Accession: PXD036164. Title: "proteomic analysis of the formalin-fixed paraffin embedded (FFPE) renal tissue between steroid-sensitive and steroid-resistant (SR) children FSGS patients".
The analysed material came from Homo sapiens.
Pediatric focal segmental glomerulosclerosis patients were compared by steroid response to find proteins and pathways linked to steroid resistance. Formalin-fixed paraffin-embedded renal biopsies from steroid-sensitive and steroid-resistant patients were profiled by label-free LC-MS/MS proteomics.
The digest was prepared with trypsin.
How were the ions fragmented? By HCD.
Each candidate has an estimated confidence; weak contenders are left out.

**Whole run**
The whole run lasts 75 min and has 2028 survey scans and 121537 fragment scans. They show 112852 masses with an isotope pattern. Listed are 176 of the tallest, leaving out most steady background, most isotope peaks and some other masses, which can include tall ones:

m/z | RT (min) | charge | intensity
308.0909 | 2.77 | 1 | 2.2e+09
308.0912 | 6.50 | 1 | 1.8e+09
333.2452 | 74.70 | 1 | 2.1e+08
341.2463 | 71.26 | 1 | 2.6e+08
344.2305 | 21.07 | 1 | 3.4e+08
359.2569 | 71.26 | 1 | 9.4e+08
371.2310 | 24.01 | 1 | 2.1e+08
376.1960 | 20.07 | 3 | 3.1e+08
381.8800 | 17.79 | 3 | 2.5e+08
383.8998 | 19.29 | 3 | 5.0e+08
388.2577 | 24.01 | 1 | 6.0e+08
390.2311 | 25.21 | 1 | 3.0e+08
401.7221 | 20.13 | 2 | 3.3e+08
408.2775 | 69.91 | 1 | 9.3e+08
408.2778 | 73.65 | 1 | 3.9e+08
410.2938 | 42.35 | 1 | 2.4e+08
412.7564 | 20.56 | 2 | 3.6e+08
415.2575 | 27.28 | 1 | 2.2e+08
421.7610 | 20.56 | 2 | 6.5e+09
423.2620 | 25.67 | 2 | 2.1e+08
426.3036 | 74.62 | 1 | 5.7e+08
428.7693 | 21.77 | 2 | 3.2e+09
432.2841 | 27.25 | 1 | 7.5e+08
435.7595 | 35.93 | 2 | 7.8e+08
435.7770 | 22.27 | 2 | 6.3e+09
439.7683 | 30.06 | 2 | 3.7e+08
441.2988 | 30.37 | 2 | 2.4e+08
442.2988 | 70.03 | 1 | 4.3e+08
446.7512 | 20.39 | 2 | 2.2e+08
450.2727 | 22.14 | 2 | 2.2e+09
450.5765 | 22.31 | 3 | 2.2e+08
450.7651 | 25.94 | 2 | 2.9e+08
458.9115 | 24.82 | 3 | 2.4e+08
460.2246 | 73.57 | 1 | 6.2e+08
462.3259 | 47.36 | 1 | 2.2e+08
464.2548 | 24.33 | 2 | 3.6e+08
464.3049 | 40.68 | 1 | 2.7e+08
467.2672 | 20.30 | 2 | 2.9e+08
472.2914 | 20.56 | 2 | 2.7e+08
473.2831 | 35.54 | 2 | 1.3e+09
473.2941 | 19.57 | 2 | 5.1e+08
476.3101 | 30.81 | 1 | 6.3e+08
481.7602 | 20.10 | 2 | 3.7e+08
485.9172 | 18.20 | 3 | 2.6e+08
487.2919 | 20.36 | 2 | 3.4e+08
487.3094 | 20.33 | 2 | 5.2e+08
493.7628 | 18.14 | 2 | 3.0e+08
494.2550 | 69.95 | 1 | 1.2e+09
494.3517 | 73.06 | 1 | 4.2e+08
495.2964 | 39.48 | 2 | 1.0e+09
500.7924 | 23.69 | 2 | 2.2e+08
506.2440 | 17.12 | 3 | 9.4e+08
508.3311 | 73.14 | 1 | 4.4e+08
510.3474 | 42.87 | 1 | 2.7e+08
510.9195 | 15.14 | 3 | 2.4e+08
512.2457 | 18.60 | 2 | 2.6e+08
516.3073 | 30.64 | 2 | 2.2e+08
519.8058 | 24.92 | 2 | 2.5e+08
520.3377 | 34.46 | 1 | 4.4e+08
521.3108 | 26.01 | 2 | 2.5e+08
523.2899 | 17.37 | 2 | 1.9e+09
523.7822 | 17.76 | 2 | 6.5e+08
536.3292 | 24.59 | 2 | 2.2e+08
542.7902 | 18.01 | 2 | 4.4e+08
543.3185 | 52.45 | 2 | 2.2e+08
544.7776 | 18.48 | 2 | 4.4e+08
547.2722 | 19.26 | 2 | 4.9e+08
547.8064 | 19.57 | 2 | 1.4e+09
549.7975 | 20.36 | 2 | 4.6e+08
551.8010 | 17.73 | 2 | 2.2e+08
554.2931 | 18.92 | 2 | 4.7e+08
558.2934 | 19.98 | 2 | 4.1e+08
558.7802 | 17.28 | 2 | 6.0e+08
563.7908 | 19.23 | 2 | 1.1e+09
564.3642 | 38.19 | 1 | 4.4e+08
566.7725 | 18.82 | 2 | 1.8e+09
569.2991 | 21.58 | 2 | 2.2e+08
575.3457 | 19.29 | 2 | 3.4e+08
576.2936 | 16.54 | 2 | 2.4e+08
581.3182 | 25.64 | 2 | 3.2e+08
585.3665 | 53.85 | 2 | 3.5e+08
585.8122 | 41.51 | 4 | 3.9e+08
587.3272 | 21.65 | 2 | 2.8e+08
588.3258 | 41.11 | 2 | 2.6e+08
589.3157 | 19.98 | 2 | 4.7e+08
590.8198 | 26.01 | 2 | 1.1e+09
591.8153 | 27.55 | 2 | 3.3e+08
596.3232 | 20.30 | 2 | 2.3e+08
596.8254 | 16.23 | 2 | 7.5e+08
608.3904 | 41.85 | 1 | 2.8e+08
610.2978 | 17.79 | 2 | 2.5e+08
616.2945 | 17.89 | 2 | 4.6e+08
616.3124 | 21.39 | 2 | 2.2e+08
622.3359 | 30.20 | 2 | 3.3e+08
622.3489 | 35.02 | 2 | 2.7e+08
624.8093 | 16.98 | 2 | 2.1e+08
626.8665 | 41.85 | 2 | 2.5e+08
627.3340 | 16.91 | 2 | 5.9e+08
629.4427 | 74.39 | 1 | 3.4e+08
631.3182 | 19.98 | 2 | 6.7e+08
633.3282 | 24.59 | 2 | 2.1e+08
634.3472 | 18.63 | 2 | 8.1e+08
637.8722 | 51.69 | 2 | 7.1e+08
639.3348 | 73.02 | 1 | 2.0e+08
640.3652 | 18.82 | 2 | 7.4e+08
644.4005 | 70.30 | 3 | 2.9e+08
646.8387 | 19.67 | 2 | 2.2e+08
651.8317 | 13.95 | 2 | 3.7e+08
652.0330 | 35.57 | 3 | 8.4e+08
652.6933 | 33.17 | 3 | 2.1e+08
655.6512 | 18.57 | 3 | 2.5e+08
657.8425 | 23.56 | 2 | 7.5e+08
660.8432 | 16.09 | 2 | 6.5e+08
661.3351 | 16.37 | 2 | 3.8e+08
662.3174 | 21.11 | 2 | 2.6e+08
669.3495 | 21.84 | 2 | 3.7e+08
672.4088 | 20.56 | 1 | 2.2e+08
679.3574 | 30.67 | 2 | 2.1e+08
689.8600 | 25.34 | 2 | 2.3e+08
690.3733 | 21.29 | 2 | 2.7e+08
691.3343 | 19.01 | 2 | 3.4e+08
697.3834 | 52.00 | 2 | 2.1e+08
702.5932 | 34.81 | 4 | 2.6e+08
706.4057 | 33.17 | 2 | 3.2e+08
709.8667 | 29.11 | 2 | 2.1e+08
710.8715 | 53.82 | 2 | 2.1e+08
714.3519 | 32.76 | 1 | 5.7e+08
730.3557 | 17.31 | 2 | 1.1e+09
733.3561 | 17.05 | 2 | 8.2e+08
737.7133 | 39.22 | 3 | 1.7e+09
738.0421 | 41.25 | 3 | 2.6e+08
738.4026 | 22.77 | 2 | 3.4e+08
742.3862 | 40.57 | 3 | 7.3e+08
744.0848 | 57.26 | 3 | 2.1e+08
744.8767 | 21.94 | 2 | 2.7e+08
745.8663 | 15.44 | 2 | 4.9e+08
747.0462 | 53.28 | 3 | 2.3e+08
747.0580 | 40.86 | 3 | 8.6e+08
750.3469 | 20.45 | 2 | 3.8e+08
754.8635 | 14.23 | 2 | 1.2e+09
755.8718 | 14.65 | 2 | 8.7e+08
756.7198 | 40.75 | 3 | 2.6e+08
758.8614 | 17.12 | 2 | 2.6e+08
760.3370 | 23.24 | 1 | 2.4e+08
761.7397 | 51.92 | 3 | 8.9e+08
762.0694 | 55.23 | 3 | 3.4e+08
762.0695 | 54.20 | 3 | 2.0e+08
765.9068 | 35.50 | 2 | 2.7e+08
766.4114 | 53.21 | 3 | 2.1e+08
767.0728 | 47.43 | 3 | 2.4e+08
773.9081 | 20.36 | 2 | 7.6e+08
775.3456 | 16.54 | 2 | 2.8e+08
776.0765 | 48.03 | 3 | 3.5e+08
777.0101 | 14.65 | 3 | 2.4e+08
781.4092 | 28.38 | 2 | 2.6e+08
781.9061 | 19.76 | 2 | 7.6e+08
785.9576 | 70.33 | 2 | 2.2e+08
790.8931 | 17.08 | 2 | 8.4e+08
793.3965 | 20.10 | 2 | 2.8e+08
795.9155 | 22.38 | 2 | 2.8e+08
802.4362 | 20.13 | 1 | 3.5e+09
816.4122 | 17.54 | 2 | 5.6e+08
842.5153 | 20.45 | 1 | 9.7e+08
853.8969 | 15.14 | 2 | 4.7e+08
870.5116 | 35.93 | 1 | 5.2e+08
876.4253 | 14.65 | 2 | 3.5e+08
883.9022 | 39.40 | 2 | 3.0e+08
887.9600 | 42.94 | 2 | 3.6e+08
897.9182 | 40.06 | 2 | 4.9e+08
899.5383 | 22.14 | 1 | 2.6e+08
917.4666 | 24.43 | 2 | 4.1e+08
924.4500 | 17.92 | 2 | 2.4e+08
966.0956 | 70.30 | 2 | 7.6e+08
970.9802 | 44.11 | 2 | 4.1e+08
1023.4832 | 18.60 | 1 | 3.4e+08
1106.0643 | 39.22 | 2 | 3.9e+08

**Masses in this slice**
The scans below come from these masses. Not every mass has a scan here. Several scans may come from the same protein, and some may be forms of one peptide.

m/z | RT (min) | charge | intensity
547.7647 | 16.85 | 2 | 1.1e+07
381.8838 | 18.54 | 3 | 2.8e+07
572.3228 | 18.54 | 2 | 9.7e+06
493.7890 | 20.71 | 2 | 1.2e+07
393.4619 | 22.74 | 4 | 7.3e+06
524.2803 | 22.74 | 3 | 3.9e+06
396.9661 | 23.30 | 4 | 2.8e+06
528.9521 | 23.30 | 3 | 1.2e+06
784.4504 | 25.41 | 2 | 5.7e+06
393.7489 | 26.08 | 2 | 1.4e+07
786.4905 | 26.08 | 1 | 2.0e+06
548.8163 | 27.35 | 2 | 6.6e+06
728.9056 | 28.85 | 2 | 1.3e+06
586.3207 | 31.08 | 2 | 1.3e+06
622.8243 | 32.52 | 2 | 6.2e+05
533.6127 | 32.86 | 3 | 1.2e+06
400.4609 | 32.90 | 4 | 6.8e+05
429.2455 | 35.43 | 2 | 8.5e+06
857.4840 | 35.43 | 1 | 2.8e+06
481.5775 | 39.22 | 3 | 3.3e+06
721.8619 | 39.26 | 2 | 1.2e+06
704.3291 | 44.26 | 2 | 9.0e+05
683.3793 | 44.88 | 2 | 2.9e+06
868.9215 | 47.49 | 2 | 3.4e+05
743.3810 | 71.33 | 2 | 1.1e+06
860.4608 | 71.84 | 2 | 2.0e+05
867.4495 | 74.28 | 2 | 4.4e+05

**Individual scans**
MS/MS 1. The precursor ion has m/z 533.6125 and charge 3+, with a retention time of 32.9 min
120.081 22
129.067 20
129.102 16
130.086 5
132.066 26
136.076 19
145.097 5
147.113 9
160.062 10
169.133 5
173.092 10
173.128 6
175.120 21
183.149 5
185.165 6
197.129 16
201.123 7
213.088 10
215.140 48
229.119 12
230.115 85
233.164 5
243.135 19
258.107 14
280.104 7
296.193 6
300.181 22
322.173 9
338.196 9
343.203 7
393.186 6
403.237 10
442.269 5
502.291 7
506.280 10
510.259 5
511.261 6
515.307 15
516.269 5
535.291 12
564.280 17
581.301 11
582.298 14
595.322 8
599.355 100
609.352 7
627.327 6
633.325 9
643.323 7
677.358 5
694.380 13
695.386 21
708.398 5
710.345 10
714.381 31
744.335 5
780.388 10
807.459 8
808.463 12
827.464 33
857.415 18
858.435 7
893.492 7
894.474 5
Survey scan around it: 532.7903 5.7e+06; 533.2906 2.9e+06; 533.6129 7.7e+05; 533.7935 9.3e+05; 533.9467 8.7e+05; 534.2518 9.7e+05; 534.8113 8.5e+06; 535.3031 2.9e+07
Peak labels: 175.12 -> y(1) +R, 595.32 -> y(4) +EYK, 710.35 -> y(5) +D, 857.42 -> y(6) +F, 280.10 -> b(2) +(fo)-NH, 393.19 -> b(3) +L, 506.28 -> b(4) +L, 643.32 -> b(5) +H, 322.17 -> b(5)(2+), 120.08 -> imm. F, 136.08 -> imm. Y
Call: (fo)-NHLLHVFDEYKR
Probability correct: 0.70
Alternative assignments: something unlisted - 0.30

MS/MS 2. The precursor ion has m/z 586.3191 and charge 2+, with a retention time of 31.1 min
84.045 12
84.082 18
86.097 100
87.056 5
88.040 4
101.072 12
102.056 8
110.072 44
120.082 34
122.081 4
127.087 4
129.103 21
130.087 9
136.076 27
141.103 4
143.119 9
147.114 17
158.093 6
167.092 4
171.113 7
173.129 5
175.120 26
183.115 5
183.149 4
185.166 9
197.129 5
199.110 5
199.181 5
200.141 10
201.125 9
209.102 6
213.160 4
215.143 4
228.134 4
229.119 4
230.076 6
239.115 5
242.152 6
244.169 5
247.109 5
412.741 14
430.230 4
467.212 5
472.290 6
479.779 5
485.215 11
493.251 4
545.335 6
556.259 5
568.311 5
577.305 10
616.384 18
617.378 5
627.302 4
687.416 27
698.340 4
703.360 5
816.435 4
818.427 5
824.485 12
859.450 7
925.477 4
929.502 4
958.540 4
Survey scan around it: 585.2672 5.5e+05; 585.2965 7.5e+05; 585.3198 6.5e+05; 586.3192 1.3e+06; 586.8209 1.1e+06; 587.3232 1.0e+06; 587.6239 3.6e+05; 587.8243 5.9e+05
Peak labels: 175.12 -> y(1) +R, 545.34 -> y(5), 616.38 -> y(6) +A, 687.42 -> y(7) +A, 824.49 -> y(8) +H, 412.74 -> y(8)(2+), 247.11 -> b(2) +(fo)-FA, 485.22 -> b(4) +TH, 556.26 -> b(5) +A, 698.34 -> b(7) +AA, 158.09 -> y(1)-17, 467.21 -> b(4)-18, 577.31 -> precursor-18(2+), 173.13 -> LS-28 internal, 183.12 -> LS-18 internal, 201.13 -> LS internal, 239.12 -> TH internal, 86.10 -> imm. L/I, 110.07 -> imm. H, 120.08 -> imm. F
Call: (fo)-FATHAAALSVR
Probability correct: 0.80
Alternative assignments: something unlisted - 0.20

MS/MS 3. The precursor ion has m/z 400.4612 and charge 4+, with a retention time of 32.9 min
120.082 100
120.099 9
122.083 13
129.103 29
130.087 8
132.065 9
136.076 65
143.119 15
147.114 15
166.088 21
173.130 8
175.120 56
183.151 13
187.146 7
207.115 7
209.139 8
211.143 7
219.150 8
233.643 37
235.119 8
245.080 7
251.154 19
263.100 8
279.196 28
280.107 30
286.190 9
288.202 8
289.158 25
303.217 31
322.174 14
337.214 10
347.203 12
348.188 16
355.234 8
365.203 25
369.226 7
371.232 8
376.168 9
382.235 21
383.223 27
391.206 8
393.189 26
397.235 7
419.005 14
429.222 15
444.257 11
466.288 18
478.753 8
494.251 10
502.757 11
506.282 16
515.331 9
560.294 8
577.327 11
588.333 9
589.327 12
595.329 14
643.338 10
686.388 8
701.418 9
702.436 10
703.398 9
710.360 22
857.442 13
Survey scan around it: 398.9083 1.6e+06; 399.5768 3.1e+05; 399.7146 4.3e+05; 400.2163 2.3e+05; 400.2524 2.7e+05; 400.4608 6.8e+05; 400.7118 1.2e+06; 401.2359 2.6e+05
Peak labels: 175.12 -> y(1) +R, 303.22 -> y(2) +K, 466.29 -> y(3) +Y, 233.64 -> y(3)(2+), 595.33 -> y(4) +E, 710.36 -> y(5) +D, 857.44 -> y(6) +F, 429.22 -> y(6)(2+), 478.75 -> y(7)(2+) +V, 280.11 -> b(2) +(fo)-NH, 393.19 -> b(3) +L, 506.28 -> b(4) +L, 643.34 -> b(5) +H, 322.17 -> b(5)(2+), 502.76 -> b(8)(2+) +VFD, 286.19 -> y(2)-17, 577.33 -> y(4)-18, 289.16 -> y(4)-18(2+), 376.17 -> b(3)-17, 494.25 -> b(8)-17(2+), 365.20 -> a(3), 245.08 -> DE internal, 251.15 -> HL internal, 120.08 -> imm. F, 136.08 -> imm. Y
Call: (fo)-NHLLHVFDEYKR
Probability correct: 0.85
Alternative assignments: something unlisted - 0.15

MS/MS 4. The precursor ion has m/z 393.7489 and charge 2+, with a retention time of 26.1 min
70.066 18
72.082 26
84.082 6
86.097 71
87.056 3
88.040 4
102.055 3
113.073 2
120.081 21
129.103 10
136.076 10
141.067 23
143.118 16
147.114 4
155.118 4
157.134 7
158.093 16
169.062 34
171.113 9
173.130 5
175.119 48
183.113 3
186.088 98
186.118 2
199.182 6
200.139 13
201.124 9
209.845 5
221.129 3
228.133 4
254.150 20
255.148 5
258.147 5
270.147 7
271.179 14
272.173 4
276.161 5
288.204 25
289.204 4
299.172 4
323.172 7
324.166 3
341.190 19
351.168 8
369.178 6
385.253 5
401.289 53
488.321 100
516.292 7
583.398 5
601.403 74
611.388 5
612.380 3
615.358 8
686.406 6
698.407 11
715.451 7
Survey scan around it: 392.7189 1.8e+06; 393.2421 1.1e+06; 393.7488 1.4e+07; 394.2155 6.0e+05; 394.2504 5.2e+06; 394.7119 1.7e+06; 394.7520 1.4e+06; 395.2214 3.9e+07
Peak labels: 175.12 -> y(1) +R, 288.20 -> y(2) +L, 401.29 -> y(3) +L, 488.32 -> y(4) +S, 601.40 -> y(5) +L, 715.45 -> y(6) +N, 186.09 -> b(2) +AN, 299.17 -> b(3) +L, 612.38 -> b(6) +SLL, 583.40 -> y(5)-18, 169.06 -> b(2)-17, 369.18 -> b(4)-17, 158.09 -> a(2), 271.18 -> a(3), 173.13 -> LS-28 internal, 183.11 -> LS-18 internal, 200.14 -> NL-28 internal, 201.12 -> LS internal, 228.13 -> NL internal, 86.10 -> imm. L/I, 87.06 -> imm. N
Call: ANLSLLR
Probability correct: 0.90

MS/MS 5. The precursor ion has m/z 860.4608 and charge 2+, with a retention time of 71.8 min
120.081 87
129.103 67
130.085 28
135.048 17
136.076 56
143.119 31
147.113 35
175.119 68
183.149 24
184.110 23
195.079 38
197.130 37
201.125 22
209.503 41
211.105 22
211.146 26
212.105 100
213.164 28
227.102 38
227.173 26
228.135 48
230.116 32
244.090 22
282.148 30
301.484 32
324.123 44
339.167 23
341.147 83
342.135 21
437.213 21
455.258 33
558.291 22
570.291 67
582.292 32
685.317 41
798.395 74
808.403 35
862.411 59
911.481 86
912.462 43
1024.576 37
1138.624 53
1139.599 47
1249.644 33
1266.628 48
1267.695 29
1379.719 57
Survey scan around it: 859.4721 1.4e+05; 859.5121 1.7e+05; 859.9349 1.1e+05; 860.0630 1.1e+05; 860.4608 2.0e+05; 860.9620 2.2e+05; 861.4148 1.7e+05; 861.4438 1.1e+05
Peak labels: none made
Call: unassigned

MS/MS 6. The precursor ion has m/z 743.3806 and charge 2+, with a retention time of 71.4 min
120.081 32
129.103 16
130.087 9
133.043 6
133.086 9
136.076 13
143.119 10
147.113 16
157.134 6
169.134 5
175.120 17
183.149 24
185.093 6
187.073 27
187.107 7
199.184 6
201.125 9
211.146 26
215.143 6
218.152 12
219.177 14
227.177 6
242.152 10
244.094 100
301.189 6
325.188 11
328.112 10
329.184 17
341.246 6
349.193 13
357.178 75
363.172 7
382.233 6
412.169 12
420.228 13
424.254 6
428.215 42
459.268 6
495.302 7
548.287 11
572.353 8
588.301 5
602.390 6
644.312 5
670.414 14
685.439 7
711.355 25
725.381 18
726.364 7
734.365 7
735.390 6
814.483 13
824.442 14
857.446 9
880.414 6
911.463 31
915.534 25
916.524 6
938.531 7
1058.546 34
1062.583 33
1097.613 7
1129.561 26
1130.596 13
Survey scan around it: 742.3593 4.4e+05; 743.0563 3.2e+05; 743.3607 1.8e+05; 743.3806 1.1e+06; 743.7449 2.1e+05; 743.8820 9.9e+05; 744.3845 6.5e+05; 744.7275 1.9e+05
Peak labels: 147.11 -> y(1) +K, 218.15 -> y(2) +A, 349.19 -> y(3) +M, 420.23 -> y(4) +A, 548.29 -> y(5) +Q, 711.36 -> y(6) +Y, 824.44 -> y(7) +L, 911.46 -> y(8) +S, 1058.55 -> y(9) +F, 1129.56 -> y(10) +A, 187.07 -> b(2) +(fo)-SA, 244.09 -> b(3) +G, 357.18 -> b(4) +L, 428.22 -> b(5) +A, 129.10 -> y(1)-18, 130.09 -> y(1)-17, 201.13 -> y(2)-17, 644.31 -> b(7)-18, 329.18 -> a(4), 734.37 -> precursor-18(2+), 242.15 -> AGL internal, 120.08 -> imm. F, 136.08 -> imm. Y
Call: (fo)-SAGLAFSLYQAMAK
Probability correct: 0.90

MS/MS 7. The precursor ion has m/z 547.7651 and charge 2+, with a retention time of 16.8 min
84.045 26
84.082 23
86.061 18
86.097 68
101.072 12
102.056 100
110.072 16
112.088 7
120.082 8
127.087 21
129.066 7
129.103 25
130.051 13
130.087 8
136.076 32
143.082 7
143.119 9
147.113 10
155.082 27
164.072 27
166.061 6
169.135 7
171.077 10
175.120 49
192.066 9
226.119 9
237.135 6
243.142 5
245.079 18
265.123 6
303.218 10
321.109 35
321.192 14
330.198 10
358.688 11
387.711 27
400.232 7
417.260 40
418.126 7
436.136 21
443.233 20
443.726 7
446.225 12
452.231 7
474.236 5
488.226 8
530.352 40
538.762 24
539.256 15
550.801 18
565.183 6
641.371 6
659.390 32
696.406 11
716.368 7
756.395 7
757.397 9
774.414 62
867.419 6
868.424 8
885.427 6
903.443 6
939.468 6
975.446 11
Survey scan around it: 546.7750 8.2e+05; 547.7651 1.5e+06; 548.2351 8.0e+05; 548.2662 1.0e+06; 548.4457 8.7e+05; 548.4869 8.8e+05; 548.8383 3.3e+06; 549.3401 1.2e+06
Peak labels: 175.12 -> y(1) +R, 303.22 -> y(2) +K, 417.26 -> y(3) +N, 530.35 -> y(4) +I, 659.39 -> y(5) +E, 330.20 -> y(5)(2+), 774.41 -> y(6) +D, 387.71 -> y(6)(2+), 903.44 -> y(7) +E, 452.23 -> y(7)(2+), 192.07 -> b(1) +(fo)-Y, 321.11 -> b(2) +E, 436.14 -> b(3) +D, 565.18 -> b(4) +E, 400.23 -> y(3)-17, 641.37 -> y(5)-18, 321.19 -> y(5)-18(2+), 756.40 -> y(6)-18, 757.40 -> y(6)-17, 443.23 -> y(7)-18(2+), 443.73 -> y(7)-17(2+), 418.13 -> b(3)-18, 164.07 -> a(1), 538.76 -> precursor-18(2+), 539.26 -> precursor-17(2+), 245.08 -> ED internal, 84.05 -> imm. E-18, 84.08 -> imm. K-17, 86.10 -> imm. L/I, 102.06 -> imm. E, 112.09 -> imm. R-17, 136.08 -> imm. Y
Call: (fo)-YEDEINKR
Probability correct: 0.85
Alternative assignments: something unlisted - 0.15

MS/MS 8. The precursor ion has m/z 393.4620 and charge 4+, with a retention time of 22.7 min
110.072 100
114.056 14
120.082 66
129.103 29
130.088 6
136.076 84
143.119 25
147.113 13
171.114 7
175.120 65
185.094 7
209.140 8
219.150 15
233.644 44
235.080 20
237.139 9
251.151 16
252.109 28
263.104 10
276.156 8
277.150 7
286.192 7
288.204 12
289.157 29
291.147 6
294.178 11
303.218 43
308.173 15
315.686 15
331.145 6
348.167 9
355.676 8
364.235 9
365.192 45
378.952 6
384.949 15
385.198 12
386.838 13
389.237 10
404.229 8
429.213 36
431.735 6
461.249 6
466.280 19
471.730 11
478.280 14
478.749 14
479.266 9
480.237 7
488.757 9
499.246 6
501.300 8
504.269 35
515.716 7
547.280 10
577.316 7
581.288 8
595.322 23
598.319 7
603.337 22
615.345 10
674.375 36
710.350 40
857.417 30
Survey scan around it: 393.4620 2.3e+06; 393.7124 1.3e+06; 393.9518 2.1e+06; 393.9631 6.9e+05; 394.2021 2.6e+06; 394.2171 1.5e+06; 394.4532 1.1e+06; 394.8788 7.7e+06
Compared with scan 3, the neutral mass is about 28.00 Da lighter. Recurring here: scan 3's y(1), y(2), y(3), y(3)(2+), y(4), y(5), y(6)(2+) and y(7)(2+). Shifted by that mass, divided by the ion's charge: scan 3's b(2) to 252.11, b(3) to 365.19, b(4) to 478.28, b(5) to 615.35, b(5)(2+) to 308.17.
Peak labels: 175.12 -> y(1) +R, 303.22 -> y(2) +K, 466.28 -> y(3) +Y, 233.64 -> y(3)(2+), 595.32 -> y(4) +E, 710.35 -> y(5) +D, 355.68 -> y(5)(2+), 857.42 -> y(6) +F, 429.21 -> y(6)(2+), 478.75 -> y(7)(2+) +V, 547.28 -> y(8)(2+) +H, 252.11 -> b(2) +NH, 365.19 -> b(3) +L, 478.28 -> b(4) +L, 615.35 -> b(5) +H, 308.17 -> b(5)(2+), 488.76 -> b(8)(2+) +VFD, 286.19 -> y(2)-17, 577.32 -> y(4)-18, 289.16 -> y(4)-18(2+), 235.08 -> b(2)-17, 348.17 -> b(3)-17, 461.25 -> b(4)-17, 598.32 -> b(5)-17, 480.24 -> b(8)-17(2+), 251.15 -> HL internal, 263.10 -> FD internal, 364.24 -> HLL internal, 501.30 -> HLLH internal, 110.07 -> imm. H, 120.08 -> imm. F, 136.08 -> imm. Y
Call: NHLLHVFDEYKR
Probability correct: 0.99

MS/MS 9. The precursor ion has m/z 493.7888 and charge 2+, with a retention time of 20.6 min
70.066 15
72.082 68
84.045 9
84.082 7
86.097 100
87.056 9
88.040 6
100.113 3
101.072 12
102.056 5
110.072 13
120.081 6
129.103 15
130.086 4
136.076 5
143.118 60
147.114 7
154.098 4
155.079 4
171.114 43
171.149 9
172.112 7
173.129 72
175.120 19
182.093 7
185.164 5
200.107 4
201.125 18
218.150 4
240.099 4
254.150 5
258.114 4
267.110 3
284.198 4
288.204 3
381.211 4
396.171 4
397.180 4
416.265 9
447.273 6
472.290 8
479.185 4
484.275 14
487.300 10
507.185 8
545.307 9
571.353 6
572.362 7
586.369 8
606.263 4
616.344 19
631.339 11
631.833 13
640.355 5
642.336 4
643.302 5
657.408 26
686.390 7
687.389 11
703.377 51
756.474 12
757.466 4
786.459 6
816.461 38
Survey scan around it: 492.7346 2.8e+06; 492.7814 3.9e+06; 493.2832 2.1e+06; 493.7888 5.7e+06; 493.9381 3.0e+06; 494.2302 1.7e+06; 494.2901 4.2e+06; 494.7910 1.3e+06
Peak labels: 175.12 -> y(1) +R, 288.20 -> y(2) +L, 416.27 -> y(3) +Q, 545.31 -> y(4) +E, 616.34 -> y(5) +A, 703.38 -> y(6) +S, 816.46 -> y(7) +L, 171.11 -> b(2) +AV, 284.20 -> b(3) +L, 143.12 -> a(2), 72.08 -> imm. V, 84.05 -> imm. E-18, 86.10 -> imm. L/I, 101.07 -> imm. Q, 102.06 -> imm. E
Call: AVLSAEQLR
Probability correct: 0.99
Apparently also in the isolation window: SLQEEHVAVAQLR, charge 3, m/z 493.94; its peaks: 201.13 -> b(2), 487.30 -> y(4), 586.37 -> y(5), 657.41 -> y(6), 756.47 -> y(7)

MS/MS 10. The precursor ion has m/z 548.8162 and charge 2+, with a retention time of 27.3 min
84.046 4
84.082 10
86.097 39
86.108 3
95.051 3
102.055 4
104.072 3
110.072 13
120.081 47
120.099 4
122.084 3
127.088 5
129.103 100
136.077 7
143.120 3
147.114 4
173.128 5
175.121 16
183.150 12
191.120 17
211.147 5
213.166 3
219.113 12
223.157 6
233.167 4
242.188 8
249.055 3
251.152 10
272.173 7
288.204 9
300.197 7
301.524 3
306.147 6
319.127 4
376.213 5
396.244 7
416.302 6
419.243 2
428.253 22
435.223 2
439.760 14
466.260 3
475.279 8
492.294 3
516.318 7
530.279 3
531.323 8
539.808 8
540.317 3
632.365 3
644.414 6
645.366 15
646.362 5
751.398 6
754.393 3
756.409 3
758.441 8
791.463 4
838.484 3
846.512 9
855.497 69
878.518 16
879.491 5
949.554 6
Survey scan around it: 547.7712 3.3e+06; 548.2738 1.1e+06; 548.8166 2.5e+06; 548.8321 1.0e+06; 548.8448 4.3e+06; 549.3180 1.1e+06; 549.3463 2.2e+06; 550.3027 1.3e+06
Peak labels: 175.12 -> y(1) +R, 416.30 -> y(3) +K(me)V, 531.32 -> y(4) +D, 644.41 -> y(5) +I, 396.24 -> y(6)(2+) +F, 878.52 -> y(7) +S, 439.76 -> y(7)(2+), 949.55 -> y(8) +A, 475.28 -> y(8)(2+), 219.11 -> b(2) +FA, 306.15 -> b(3) +S, 191.12 -> a(2), 539.81 -> precursor-18(2+), 86.10 -> imm. L/I, 120.08 -> imm. F
Call: FASFIDK(me)VR
Probability correct: 0.60
Alternative assignments: something unlisted - 0.40

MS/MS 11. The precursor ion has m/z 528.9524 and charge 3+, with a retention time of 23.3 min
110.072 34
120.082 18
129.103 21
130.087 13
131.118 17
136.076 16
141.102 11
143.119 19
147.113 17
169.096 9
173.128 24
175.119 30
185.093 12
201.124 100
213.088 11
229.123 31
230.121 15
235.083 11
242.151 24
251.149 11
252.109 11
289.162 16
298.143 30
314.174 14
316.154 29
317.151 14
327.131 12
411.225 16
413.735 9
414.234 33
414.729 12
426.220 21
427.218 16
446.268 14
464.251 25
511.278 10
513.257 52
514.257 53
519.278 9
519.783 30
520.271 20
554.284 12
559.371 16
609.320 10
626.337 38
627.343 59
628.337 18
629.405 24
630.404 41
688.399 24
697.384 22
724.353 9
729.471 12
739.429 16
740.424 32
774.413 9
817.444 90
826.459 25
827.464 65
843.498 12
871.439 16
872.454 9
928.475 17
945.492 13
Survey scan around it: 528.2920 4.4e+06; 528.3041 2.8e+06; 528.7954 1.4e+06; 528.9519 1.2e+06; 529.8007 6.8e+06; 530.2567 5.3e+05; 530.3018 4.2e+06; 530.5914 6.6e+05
Peak labels: 175.12 -> y(1) +R, 724.35 -> y(5), 871.44 -> y(6) +F, 554.28 -> y(8)(2+) +HV, 252.11 -> b(2) +NH, 427.22 -> y(6)-18(2+), 235.08 -> b(2)-17, 697.38 -> b(6)-17, 110.07 -> imm. H, 120.08 -> imm. F, 136.08 -> imm. Y
Call: NHLLHVFDEYK(me)R
Probability correct: 0.25
Alternative assignments: NHLLHVFDE(me)YKR - 0.10; NHLLHVFD(me)EYKR - 0.05; something unlisted - 0.60
The peaks do not settle the modification site.

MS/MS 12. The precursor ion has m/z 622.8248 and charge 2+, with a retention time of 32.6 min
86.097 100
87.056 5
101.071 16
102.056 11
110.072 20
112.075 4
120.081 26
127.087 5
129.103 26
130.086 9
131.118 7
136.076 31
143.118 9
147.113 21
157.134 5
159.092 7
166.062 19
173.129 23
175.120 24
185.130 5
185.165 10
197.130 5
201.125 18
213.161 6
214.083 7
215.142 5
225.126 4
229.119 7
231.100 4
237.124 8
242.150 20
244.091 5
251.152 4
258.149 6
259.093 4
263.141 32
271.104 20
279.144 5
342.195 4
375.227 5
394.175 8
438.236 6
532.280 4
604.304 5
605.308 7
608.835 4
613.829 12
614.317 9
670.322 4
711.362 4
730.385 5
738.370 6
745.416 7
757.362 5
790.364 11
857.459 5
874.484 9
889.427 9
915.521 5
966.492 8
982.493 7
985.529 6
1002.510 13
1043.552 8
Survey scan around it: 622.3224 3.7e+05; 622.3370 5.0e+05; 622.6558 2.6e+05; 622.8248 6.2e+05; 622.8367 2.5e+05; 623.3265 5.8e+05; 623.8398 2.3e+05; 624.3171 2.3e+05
Peak labels: 147.11 -> y(1) +K, 438.24 -> y(4) +AGY, 738.37 -> y(7) +SNV, 966.49 -> y(9) +DL, 166.06 -> b(1) +(fo)-H, 279.14 -> b(2) +L, 394.18 -> b(3) +D, 129.10 -> y(1)-18, 130.09 -> y(1)-17, 790.36 -> b(7)-17, 251.15 -> a(2), 86.10 -> imm. L/I, 87.06 -> imm. N, 110.07 -> imm. H, 136.08 -> imm. Y
Call: (fo)-HLDLSNVAGYK
Probability correct: 0.90

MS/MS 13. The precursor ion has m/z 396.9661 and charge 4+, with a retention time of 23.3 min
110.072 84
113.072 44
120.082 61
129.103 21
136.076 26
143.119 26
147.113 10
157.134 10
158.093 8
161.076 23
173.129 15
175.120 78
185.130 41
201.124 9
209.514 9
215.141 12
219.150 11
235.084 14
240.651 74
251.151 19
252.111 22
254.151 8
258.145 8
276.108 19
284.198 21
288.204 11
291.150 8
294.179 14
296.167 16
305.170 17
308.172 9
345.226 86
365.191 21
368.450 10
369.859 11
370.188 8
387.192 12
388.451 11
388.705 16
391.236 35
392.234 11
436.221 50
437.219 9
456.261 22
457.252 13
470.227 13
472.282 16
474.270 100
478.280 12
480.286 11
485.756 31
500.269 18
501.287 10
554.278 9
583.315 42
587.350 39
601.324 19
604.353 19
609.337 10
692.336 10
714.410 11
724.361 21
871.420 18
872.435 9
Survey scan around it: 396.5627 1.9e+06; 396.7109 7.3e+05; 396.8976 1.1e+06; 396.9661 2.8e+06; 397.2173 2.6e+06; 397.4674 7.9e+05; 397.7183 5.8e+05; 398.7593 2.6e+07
Compared with scan 8, the neutral mass is about 14.02 Da heavier. Recurring here: that scan's b(2), b(3), b(4), b(5)(2+) and y(1). Shifted by that mass, divided by the ion's charge: that scan's y(3) to 480.29, y(3)(2+) to 240.65, y(4) to 609.34, y(5) to 724.36, y(6)(2+) to 436.22.
Peak labels: 175.12 -> y(1) +R, 480.29 -> y(3) +YK(me), 240.65 -> y(3)(2+), 609.34 -> y(4) +E, 305.17 -> y(4)(2+), 724.36 -> y(5) +D, 436.22 -> y(6)(2+) +F, 291.15 -> y(6)(3+), 485.76 -> y(7)(2+) +V, 554.28 -> y(8)(2+) +H, 369.86 -> y(8)(3+), 252.11 -> b(2) +NH, 365.19 -> b(3) +L, 478.28 -> b(4) +L, 308.17 -> b(5)(2+) +H, 714.41 -> b(6) +V, 158.09 -> y(1)-17, 296.17 -> y(4)-18(2+), 235.08 -> b(2)-17, 251.15 -> HL internal, 110.07 -> imm. H, 120.08 -> imm. F, 136.08 -> imm. Y
Call: NHLLHVFDEYK(me)R
Probability correct: 0.85
Alternative assignments: something unlisted - 0.15

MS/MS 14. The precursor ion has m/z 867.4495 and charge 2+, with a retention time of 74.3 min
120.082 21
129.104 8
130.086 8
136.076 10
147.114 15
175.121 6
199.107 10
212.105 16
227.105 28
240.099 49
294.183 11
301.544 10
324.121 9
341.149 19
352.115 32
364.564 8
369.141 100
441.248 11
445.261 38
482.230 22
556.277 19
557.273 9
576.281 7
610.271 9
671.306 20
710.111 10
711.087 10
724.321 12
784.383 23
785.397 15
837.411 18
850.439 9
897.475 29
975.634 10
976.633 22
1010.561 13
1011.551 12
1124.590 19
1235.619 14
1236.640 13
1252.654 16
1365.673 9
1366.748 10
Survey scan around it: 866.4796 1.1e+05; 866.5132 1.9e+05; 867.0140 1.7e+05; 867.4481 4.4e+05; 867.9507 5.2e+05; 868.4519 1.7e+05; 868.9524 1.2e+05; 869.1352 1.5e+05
Peak labels: 147.11 -> y(1) +K, 294.18 -> y(2) +F, 441.25 -> y(3) +F, 556.28 -> y(4) +D, 671.31 -> y(5) +D, 784.38 -> y(6) +L, 897.48 -> y(7) +L, 1010.56 -> y(8) +L, 1124.59 -> y(9) +N, 1252.65 -> y(10) +Q, 240.10 -> b(2) +(fo)-NP, 369.14 -> b(3) +E, 482.23 -> b(4) +L, 610.27 -> b(5) +Q, 724.32 -> b(6) +N, 837.41 -> b(7) +L, 129.10 -> y(1)-18, 130.09 -> y(1)-17, 1235.62 -> y(10)-17, 352.12 -> b(3)-17, 212.11 -> a(2), 341.15 -> a(3), 199.11 -> PE-28 internal, 227.11 -> PE internal, 120.08 -> imm. F
Call: (fo)-NPELQNLLLDDFFK
Probability correct: 0.85
Alternative assignments: something unlisted - 0.15

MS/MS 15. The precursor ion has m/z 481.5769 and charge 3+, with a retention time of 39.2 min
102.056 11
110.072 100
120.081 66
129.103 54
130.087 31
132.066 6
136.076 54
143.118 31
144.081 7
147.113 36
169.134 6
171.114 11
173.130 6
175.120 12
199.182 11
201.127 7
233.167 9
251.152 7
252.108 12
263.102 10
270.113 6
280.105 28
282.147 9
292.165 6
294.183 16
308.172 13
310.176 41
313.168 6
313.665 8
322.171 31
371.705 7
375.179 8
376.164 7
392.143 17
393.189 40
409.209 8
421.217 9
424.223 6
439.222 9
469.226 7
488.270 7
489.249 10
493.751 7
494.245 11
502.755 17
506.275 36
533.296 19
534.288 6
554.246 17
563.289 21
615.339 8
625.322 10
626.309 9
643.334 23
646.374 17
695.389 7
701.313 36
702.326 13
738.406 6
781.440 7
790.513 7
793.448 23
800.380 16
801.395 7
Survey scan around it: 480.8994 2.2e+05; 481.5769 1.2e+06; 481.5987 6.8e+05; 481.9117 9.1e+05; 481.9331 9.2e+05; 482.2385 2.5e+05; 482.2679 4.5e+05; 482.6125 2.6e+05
Against scan 3, the neutral mass is about 156.11 Da lighter. The peaks in common include that scan's b(2), b(3), b(4), b(5), b(5)(2+) and b(8)(2+). Shifted by that mass: scan 3's y(2) to 147.11 (y(1) here), y(3) to 310.18 (y(2) here), y(4) to 439.22 (y(3) here), y(5) to 554.25 (y(4) here).
Peak labels: 147.11 -> y(1) +K, 310.18 -> y(2) +Y, 439.22 -> y(3) +E, 554.25 -> y(4) +D, 701.31 -> y(5) +F, 800.38 -> y(6) +V, 469.23 -> y(7)(2+) +H, 280.11 -> b(2) +(fo)-NH, 393.19 -> b(3) +L, 506.28 -> b(4) +L, 643.33 -> b(5) +H, 322.17 -> b(5)(2+), 371.71 -> b(6)(2+) +V, 502.76 -> b(8)(2+) +FD, 129.10 -> y(1)-18, 130.09 -> y(1)-17, 292.17 -> y(2)-18, 375.18 -> b(3)-18, 376.16 -> b(3)-17, 489.25 -> b(4)-17, 625.32 -> b(5)-18, 626.31 -> b(5)-17, 313.17 -> b(5)-18(2+), 493.75 -> b(8)-18(2+), 494.25 -> b(8)-17(2+), 252.11 -> a(2), 615.34 -> a(5), 251.15 -> HL internal, 263.10 -> FD internal, 102.06 -> imm. E, 110.07 -> imm. H, 120.08 -> imm. F, 136.08 -> imm. Y
Call: (fo)-NHLLHVFDEYK
Probability correct: 0.85
Alternative assignments: something unlisted - 0.15

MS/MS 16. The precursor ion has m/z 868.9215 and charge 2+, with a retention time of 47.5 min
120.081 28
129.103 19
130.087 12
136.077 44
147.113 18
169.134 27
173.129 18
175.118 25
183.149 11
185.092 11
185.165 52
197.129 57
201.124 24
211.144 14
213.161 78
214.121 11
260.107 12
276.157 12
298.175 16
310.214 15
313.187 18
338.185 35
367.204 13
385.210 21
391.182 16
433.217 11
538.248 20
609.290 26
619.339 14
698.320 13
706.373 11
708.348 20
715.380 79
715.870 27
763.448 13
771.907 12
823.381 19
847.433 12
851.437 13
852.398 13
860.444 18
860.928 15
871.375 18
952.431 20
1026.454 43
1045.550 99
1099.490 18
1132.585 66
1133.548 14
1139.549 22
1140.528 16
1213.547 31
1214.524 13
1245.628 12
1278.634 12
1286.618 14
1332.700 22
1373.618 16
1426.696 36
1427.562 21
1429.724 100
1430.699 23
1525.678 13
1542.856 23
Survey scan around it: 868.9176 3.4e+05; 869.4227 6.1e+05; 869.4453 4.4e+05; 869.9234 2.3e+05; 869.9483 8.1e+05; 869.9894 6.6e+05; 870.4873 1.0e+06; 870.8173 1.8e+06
Peak labels: 175.12 -> y(1) +R, 338.19 -> y(2) +Y, 698.32 -> y(6), 1026.45 -> y(9) +K(fo)GD, 1139.55 -> y(10) +I, 1286.62 -> y(11) +F, 1373.62 -> y(12) +S, 201.12 -> b(2) +SL, 433.22 -> b(4)-18, 173.13 -> a(2), 120.08 -> imm. F, 136.08 -> imm. Y
Call: SLYSFIK(fo)GDTSGDYR
Probability correct: 0.90

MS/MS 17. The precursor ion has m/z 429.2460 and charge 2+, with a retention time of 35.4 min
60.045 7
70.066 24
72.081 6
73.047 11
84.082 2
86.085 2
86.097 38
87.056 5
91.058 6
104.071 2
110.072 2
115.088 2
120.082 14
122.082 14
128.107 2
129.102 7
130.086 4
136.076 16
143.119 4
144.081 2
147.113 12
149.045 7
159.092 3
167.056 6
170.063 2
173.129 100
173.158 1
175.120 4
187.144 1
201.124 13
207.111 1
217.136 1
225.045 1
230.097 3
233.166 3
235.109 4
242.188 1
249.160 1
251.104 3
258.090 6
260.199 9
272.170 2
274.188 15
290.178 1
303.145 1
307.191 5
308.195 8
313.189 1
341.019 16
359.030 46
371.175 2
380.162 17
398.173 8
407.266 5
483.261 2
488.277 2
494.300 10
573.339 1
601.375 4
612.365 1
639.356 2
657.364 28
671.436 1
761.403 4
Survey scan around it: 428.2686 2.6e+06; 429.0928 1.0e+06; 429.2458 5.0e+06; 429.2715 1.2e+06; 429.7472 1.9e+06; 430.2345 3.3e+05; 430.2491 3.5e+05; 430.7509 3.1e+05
Against scan 16, this peptide measures about 879.35 Da lighter. The peaks in common include scan 16's b(2). Moved by the same mass: scan 16's y(10) to 260.20 (y(2) here), y(11) to 407.27 (y(3) here).
Peak labels: 147.11 -> y(1) +K, 260.20 -> y(2) +I, 407.27 -> y(3) +F, 494.30 -> y(4) +S, 657.36 -> y(5) +Y, 201.12 -> b(2) +SL, 129.10 -> y(1)-18, 130.09 -> y(1)-17, 242.19 -> y(2)-18, 639.36 -> y(5)-18, 60.05 -> a(1), 173.13 -> a(2), 235.11 -> SF internal, 251.10 -> YS internal, 380.16 -> YSF-18 internal, 398.17 -> YSF internal, 84.08 -> imm. K-17, 86.10 -> imm. L/I, 120.08 -> imm. F, 136.08 -> imm. Y
Call: SLYSFIK
Probability correct: 0.95

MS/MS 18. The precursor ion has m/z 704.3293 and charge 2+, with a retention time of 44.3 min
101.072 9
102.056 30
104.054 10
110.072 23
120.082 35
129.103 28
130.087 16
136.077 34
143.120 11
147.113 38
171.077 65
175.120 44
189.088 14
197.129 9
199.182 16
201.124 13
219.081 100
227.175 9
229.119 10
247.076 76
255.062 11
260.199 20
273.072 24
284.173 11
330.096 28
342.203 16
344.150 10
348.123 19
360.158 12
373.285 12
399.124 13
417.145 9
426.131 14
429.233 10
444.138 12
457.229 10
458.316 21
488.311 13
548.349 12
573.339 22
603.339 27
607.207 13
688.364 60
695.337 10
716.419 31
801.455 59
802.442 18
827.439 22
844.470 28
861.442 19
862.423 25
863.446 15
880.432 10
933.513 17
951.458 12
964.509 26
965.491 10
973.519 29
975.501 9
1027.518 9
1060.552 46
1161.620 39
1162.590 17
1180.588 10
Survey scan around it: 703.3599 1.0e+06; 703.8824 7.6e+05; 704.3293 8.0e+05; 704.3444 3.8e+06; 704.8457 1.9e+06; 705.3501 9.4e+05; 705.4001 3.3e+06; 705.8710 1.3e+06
Peak labels: 175.12 -> y(1) +R, 458.32 -> y(4) +ALV, 573.34 -> y(5) +D, 688.36 -> y(6) +D, 801.46 -> y(7) +L, 964.51 -> y(8) +Y, 273.07 -> b(2) +(fo)-DE, 330.10 -> b(3) +G, 444.14 -> b(4) +N, 607.21 -> b(5) +Y, 1060.55 -> y(9)-18, 255.06 -> b(2)-18, 426.13 -> b(4)-18, 102.06 -> imm. E, 136.08 -> imm. Y
Call: (fo)-DEGNYLDDALVR
Probability correct: 0.75
Alternative assignments: something unlisted - 0.25

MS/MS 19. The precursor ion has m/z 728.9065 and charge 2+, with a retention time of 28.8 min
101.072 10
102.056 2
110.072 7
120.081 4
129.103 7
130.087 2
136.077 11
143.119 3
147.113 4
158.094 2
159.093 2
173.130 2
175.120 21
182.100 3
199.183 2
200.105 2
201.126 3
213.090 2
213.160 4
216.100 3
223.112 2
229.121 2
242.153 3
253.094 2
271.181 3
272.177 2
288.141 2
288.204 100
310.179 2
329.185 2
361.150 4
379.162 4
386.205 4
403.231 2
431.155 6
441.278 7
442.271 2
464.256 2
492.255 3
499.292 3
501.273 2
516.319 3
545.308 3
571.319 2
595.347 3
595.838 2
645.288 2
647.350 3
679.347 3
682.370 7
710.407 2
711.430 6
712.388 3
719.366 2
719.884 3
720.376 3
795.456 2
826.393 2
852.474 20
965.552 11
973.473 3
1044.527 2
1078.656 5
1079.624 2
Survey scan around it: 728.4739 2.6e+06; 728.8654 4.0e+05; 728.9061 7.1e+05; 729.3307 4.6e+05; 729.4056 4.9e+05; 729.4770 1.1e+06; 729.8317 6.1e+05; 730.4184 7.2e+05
Peak labels: 175.12 -> y(1) +R, 288.20 -> y(2) +L, 545.31 -> y(4) +EQ, 682.37 -> y(5) +H, 795.46 -> y(6) +L, 852.47 -> y(7) +G, 965.55 -> y(8) +L, 1078.66 -> y(9) +L, 379.16 -> b(3) +YSQ, 492.26 -> b(4) +L, 158.09 -> y(1)-17, 271.18 -> y(2)-17, 595.35 -> y(10)-17(2+), 361.15 -> b(3)-18, 223.11 -> a(2), 464.26 -> a(4), 719.88 -> precursor-18(2+), 720.38 -> precursor-17(2+), 216.10 -> SQ internal, 242.15 -> QL internal, 329.19 -> SQL internal, 442.27 -> SQLL internal, 101.07 -> imm. Q, 102.06 -> imm. E, 110.07 -> imm. H, 136.08 -> imm. Y
Call: YSQLLGLHEQLR
Probability correct: 0.99

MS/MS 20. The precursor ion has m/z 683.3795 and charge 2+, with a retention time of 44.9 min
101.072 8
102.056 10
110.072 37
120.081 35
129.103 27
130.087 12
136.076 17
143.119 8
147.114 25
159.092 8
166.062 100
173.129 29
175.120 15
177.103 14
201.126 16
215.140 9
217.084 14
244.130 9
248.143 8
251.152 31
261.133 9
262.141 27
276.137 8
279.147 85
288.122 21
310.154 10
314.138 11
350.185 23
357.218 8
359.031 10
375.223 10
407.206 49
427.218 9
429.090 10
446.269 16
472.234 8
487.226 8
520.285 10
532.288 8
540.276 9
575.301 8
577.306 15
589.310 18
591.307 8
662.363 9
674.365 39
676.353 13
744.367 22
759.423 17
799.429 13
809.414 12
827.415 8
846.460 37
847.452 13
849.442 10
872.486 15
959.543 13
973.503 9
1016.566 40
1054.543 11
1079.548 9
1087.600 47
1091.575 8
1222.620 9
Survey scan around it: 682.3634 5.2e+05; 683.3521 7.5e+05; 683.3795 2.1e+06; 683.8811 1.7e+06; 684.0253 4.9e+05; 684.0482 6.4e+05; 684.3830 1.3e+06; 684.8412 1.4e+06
Peak labels: 147.11 -> y(1) +K, 262.14 -> y(2) +D, 375.22 -> y(3) +I, 446.27 -> y(4) +A, 575.30 -> y(5) +E, 676.35 -> y(6) +T, 846.46 -> y(8) +GL, 959.54 -> y(9) +L, 1016.57 -> y(10) +G, 1087.60 -> y(11) +A, 166.06 -> b(1) +(fo)-H, 279.15 -> b(2) +L, 350.19 -> b(3) +A, 407.21 -> b(4) +G, 520.29 -> b(5) +L, 577.31 -> b(6) +G, 129.10 -> y(1)-18, 130.09 -> y(1)-17, 244.13 -> y(2)-18, 357.22 -> y(3)-18, 261.13 -> b(2)-18, 973.50 -> b(10)-18, 251.15 -> a(2), 674.37 -> precursor-18(2+), 215.14 -> LT internal, 102.06 -> imm. E, 110.07 -> imm. H
Call: (fo)-HLAGLGLTEAIDK
Probability correct: 0.90

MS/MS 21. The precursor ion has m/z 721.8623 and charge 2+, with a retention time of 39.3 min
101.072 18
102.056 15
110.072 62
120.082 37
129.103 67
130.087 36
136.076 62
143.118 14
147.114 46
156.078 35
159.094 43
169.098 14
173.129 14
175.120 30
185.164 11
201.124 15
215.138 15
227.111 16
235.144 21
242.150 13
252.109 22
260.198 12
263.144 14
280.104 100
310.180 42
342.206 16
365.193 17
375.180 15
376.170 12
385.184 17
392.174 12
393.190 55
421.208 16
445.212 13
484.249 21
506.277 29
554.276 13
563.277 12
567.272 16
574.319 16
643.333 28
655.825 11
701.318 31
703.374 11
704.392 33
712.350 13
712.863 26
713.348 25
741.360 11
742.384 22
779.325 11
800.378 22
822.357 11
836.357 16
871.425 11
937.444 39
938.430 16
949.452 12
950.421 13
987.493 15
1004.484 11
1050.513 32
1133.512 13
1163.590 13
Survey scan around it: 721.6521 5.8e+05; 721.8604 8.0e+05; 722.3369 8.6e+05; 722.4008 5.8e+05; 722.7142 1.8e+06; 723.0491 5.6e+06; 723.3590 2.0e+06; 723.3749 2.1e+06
Same neutral mass as scan 15, in a different charge state and at about the same time. Shared peaks include that scan's b(2), b(3), b(4), b(5), y(1), y(2), y(5) and y(6).
Peak labels: 147.11 -> y(1) +K, 310.18 -> y(2) +Y, 701.32 -> y(5) +FDE, 800.38 -> y(6) +V, 937.44 -> y(7) +H, 1050.51 -> y(8) +L, 1163.59 -> y(9) +L, 280.10 -> b(2) +(fo)-NH, 393.19 -> b(3) +L, 506.28 -> b(4) +L, 643.33 -> b(5) +H, 1004.48 -> b(8) +VFD, 567.27 -> b(9)(2+) +E, 129.10 -> y(1)-18, 130.09 -> y(1)-17, 421.21 -> y(3)-18, 392.17 -> y(6)-17(2+), 375.18 -> b(3)-18, 252.11 -> a(2), 365.19 -> a(3), 712.86 -> precursor-18(2+), 713.35 -> precursor-17(2+), 102.06 -> imm. E, 110.07 -> imm. H, 120.08 -> imm. F, 136.08 -> imm. Y
Call: (fo)-NHLLHVFDEYK
Probability correct: 0.85
Alternative assignments: something unlisted - 0.15

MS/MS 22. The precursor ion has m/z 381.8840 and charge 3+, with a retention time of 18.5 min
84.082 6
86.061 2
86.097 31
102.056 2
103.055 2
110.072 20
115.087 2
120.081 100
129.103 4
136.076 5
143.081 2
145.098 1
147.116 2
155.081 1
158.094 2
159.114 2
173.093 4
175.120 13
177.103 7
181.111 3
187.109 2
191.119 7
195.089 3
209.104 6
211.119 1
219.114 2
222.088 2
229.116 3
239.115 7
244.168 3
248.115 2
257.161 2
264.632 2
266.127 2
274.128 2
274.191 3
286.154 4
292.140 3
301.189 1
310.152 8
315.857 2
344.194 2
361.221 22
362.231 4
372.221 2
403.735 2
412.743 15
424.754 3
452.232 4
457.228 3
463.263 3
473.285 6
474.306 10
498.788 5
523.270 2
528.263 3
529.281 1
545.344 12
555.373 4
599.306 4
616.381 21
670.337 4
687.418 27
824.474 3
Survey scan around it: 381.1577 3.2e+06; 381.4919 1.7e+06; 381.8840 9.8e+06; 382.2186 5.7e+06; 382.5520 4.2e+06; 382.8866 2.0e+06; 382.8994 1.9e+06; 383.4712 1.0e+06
Peak labels: 175.12 -> y(1) +R, 274.19 -> y(2) +V, 361.22 -> y(3) +S, 181.11 -> y(3)(2+), 474.31 -> y(4) +L, 545.34 -> y(5) +A, 616.38 -> y(6) +A, 687.42 -> y(7) +A, 824.47 -> y(8) +H, 412.74 -> y(8)(2+), 463.26 -> y(9)(2+) +T, 498.79 -> y(10)(2+) +A, 219.11 -> b(2) +FA, 457.23 -> b(4) +TH, 229.12 -> b(4)(2+), 528.26 -> b(5) +A, 264.63 -> b(5)(2+), 599.31 -> b(6) +A, 670.34 -> b(7) +A, 158.09 -> y(1)-17, 257.16 -> y(2)-17, 344.19 -> y(3)-17, 403.74 -> y(8)-18(2+), 191.12 -> a(2), 115.09 -> AA-28 internal, 143.08 -> AA internal, 145.10 -> AT-28 internal, 155.08 -> AT-18 internal, 159.11 -> SV-28 internal, 173.09 -> AT internal, 187.11 -> SV internal, 209.10 -> HA internal, 211.12 -> TH-28 internal, 239.12 -> TH internal, 292.14 -> ATH-18 internal, 310.15 -> ATH internal, 86.10 -> imm. L/I, 110.07 -> imm. H, 120.08 -> imm. F
Call: FATHAAALSVR
Probability correct: 0.99

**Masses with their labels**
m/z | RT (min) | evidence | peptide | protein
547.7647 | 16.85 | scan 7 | (fo)-YEDEINKR | KRT1 (or a close relative), a contaminant
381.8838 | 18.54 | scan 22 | FATHAAALSVR | SFPQ
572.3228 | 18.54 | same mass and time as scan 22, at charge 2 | FATHAAALSVR | SFPQ
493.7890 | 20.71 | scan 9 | AVLSAEQLR | SERPINH1
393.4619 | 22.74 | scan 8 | NHLLHVFDEYKR | ANXA4
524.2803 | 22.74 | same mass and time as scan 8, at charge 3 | NHLLHVFDEYKR | ANXA4
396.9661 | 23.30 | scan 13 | NHLLHVFDEYK(me)R | ANXA4
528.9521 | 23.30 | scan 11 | NHLLHVFDEYK(me)R (only a guess) | ANXA4, if the peptide is right
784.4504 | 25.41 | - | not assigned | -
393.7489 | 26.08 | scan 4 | ANLSLLR | SFPQ
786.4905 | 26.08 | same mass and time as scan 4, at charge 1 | ANLSLLR | SFPQ
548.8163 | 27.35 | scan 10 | FASFIDK(me)VR (uncertain) | KRT1 (or a close relative), a contaminant, if the peptide is right
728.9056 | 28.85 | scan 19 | YSQLLGLHEQLR | SNX17
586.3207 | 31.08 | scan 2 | (fo)-FATHAAALSVR (uncertain) | SFPQ, if the peptide is right
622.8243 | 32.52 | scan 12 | (fo)-HLDLSNVAGYK | PACSIN2
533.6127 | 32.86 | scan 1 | (fo)-NHLLHVFDEYKR (uncertain) | ANXA4, if the peptide is right
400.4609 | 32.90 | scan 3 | (fo)-NHLLHVFDEYKR | ANXA4
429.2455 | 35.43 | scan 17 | SLYSFIK | ANXA4
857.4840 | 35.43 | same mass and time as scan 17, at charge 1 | SLYSFIK | ANXA4
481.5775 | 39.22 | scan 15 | (fo)-NHLLHVFDEYK | ANXA4
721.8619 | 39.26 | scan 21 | (fo)-NHLLHVFDEYK | ANXA4
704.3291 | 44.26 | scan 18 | (fo)-DEGNYLDDALVR (uncertain) | ANXA4, if the peptide is right
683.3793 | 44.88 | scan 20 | (fo)-HLAGLGLTEAIDK | SERPINH1
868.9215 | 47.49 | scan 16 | SLYSFIK(fo)GDTSGDYR | ANXA4
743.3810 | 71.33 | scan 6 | (fo)-SAGLAFSLYQAMAK | SERPINH1
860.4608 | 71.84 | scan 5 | not assigned | -
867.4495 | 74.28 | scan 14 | (fo)-NPELQNLLLDDFFK | PGD

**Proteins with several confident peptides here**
- Scans 3, 8, 13, 15, 16, 17 and 21: 4 peptides of Annexin A4 (ANXA4, P09525). These scans cover residues 203-214 and 294-308 of its 319 residues. Scans 1, 11 and 18 may belong here too.
- Scans 4 and 22: 2 peptides of Splicing factor, proline- and glutamine-rich (SFPQ, P23246). These scans cover residues 280-286 and 366-376 of its 707 residues. Scan 2 may belong here too.
- Scans 6, 9 and 20: 3 peptides of Serpin H1 (SERPINH1, P50454). These scans cover residues 47-60, 95-103 and 320-332 of its 418 residues.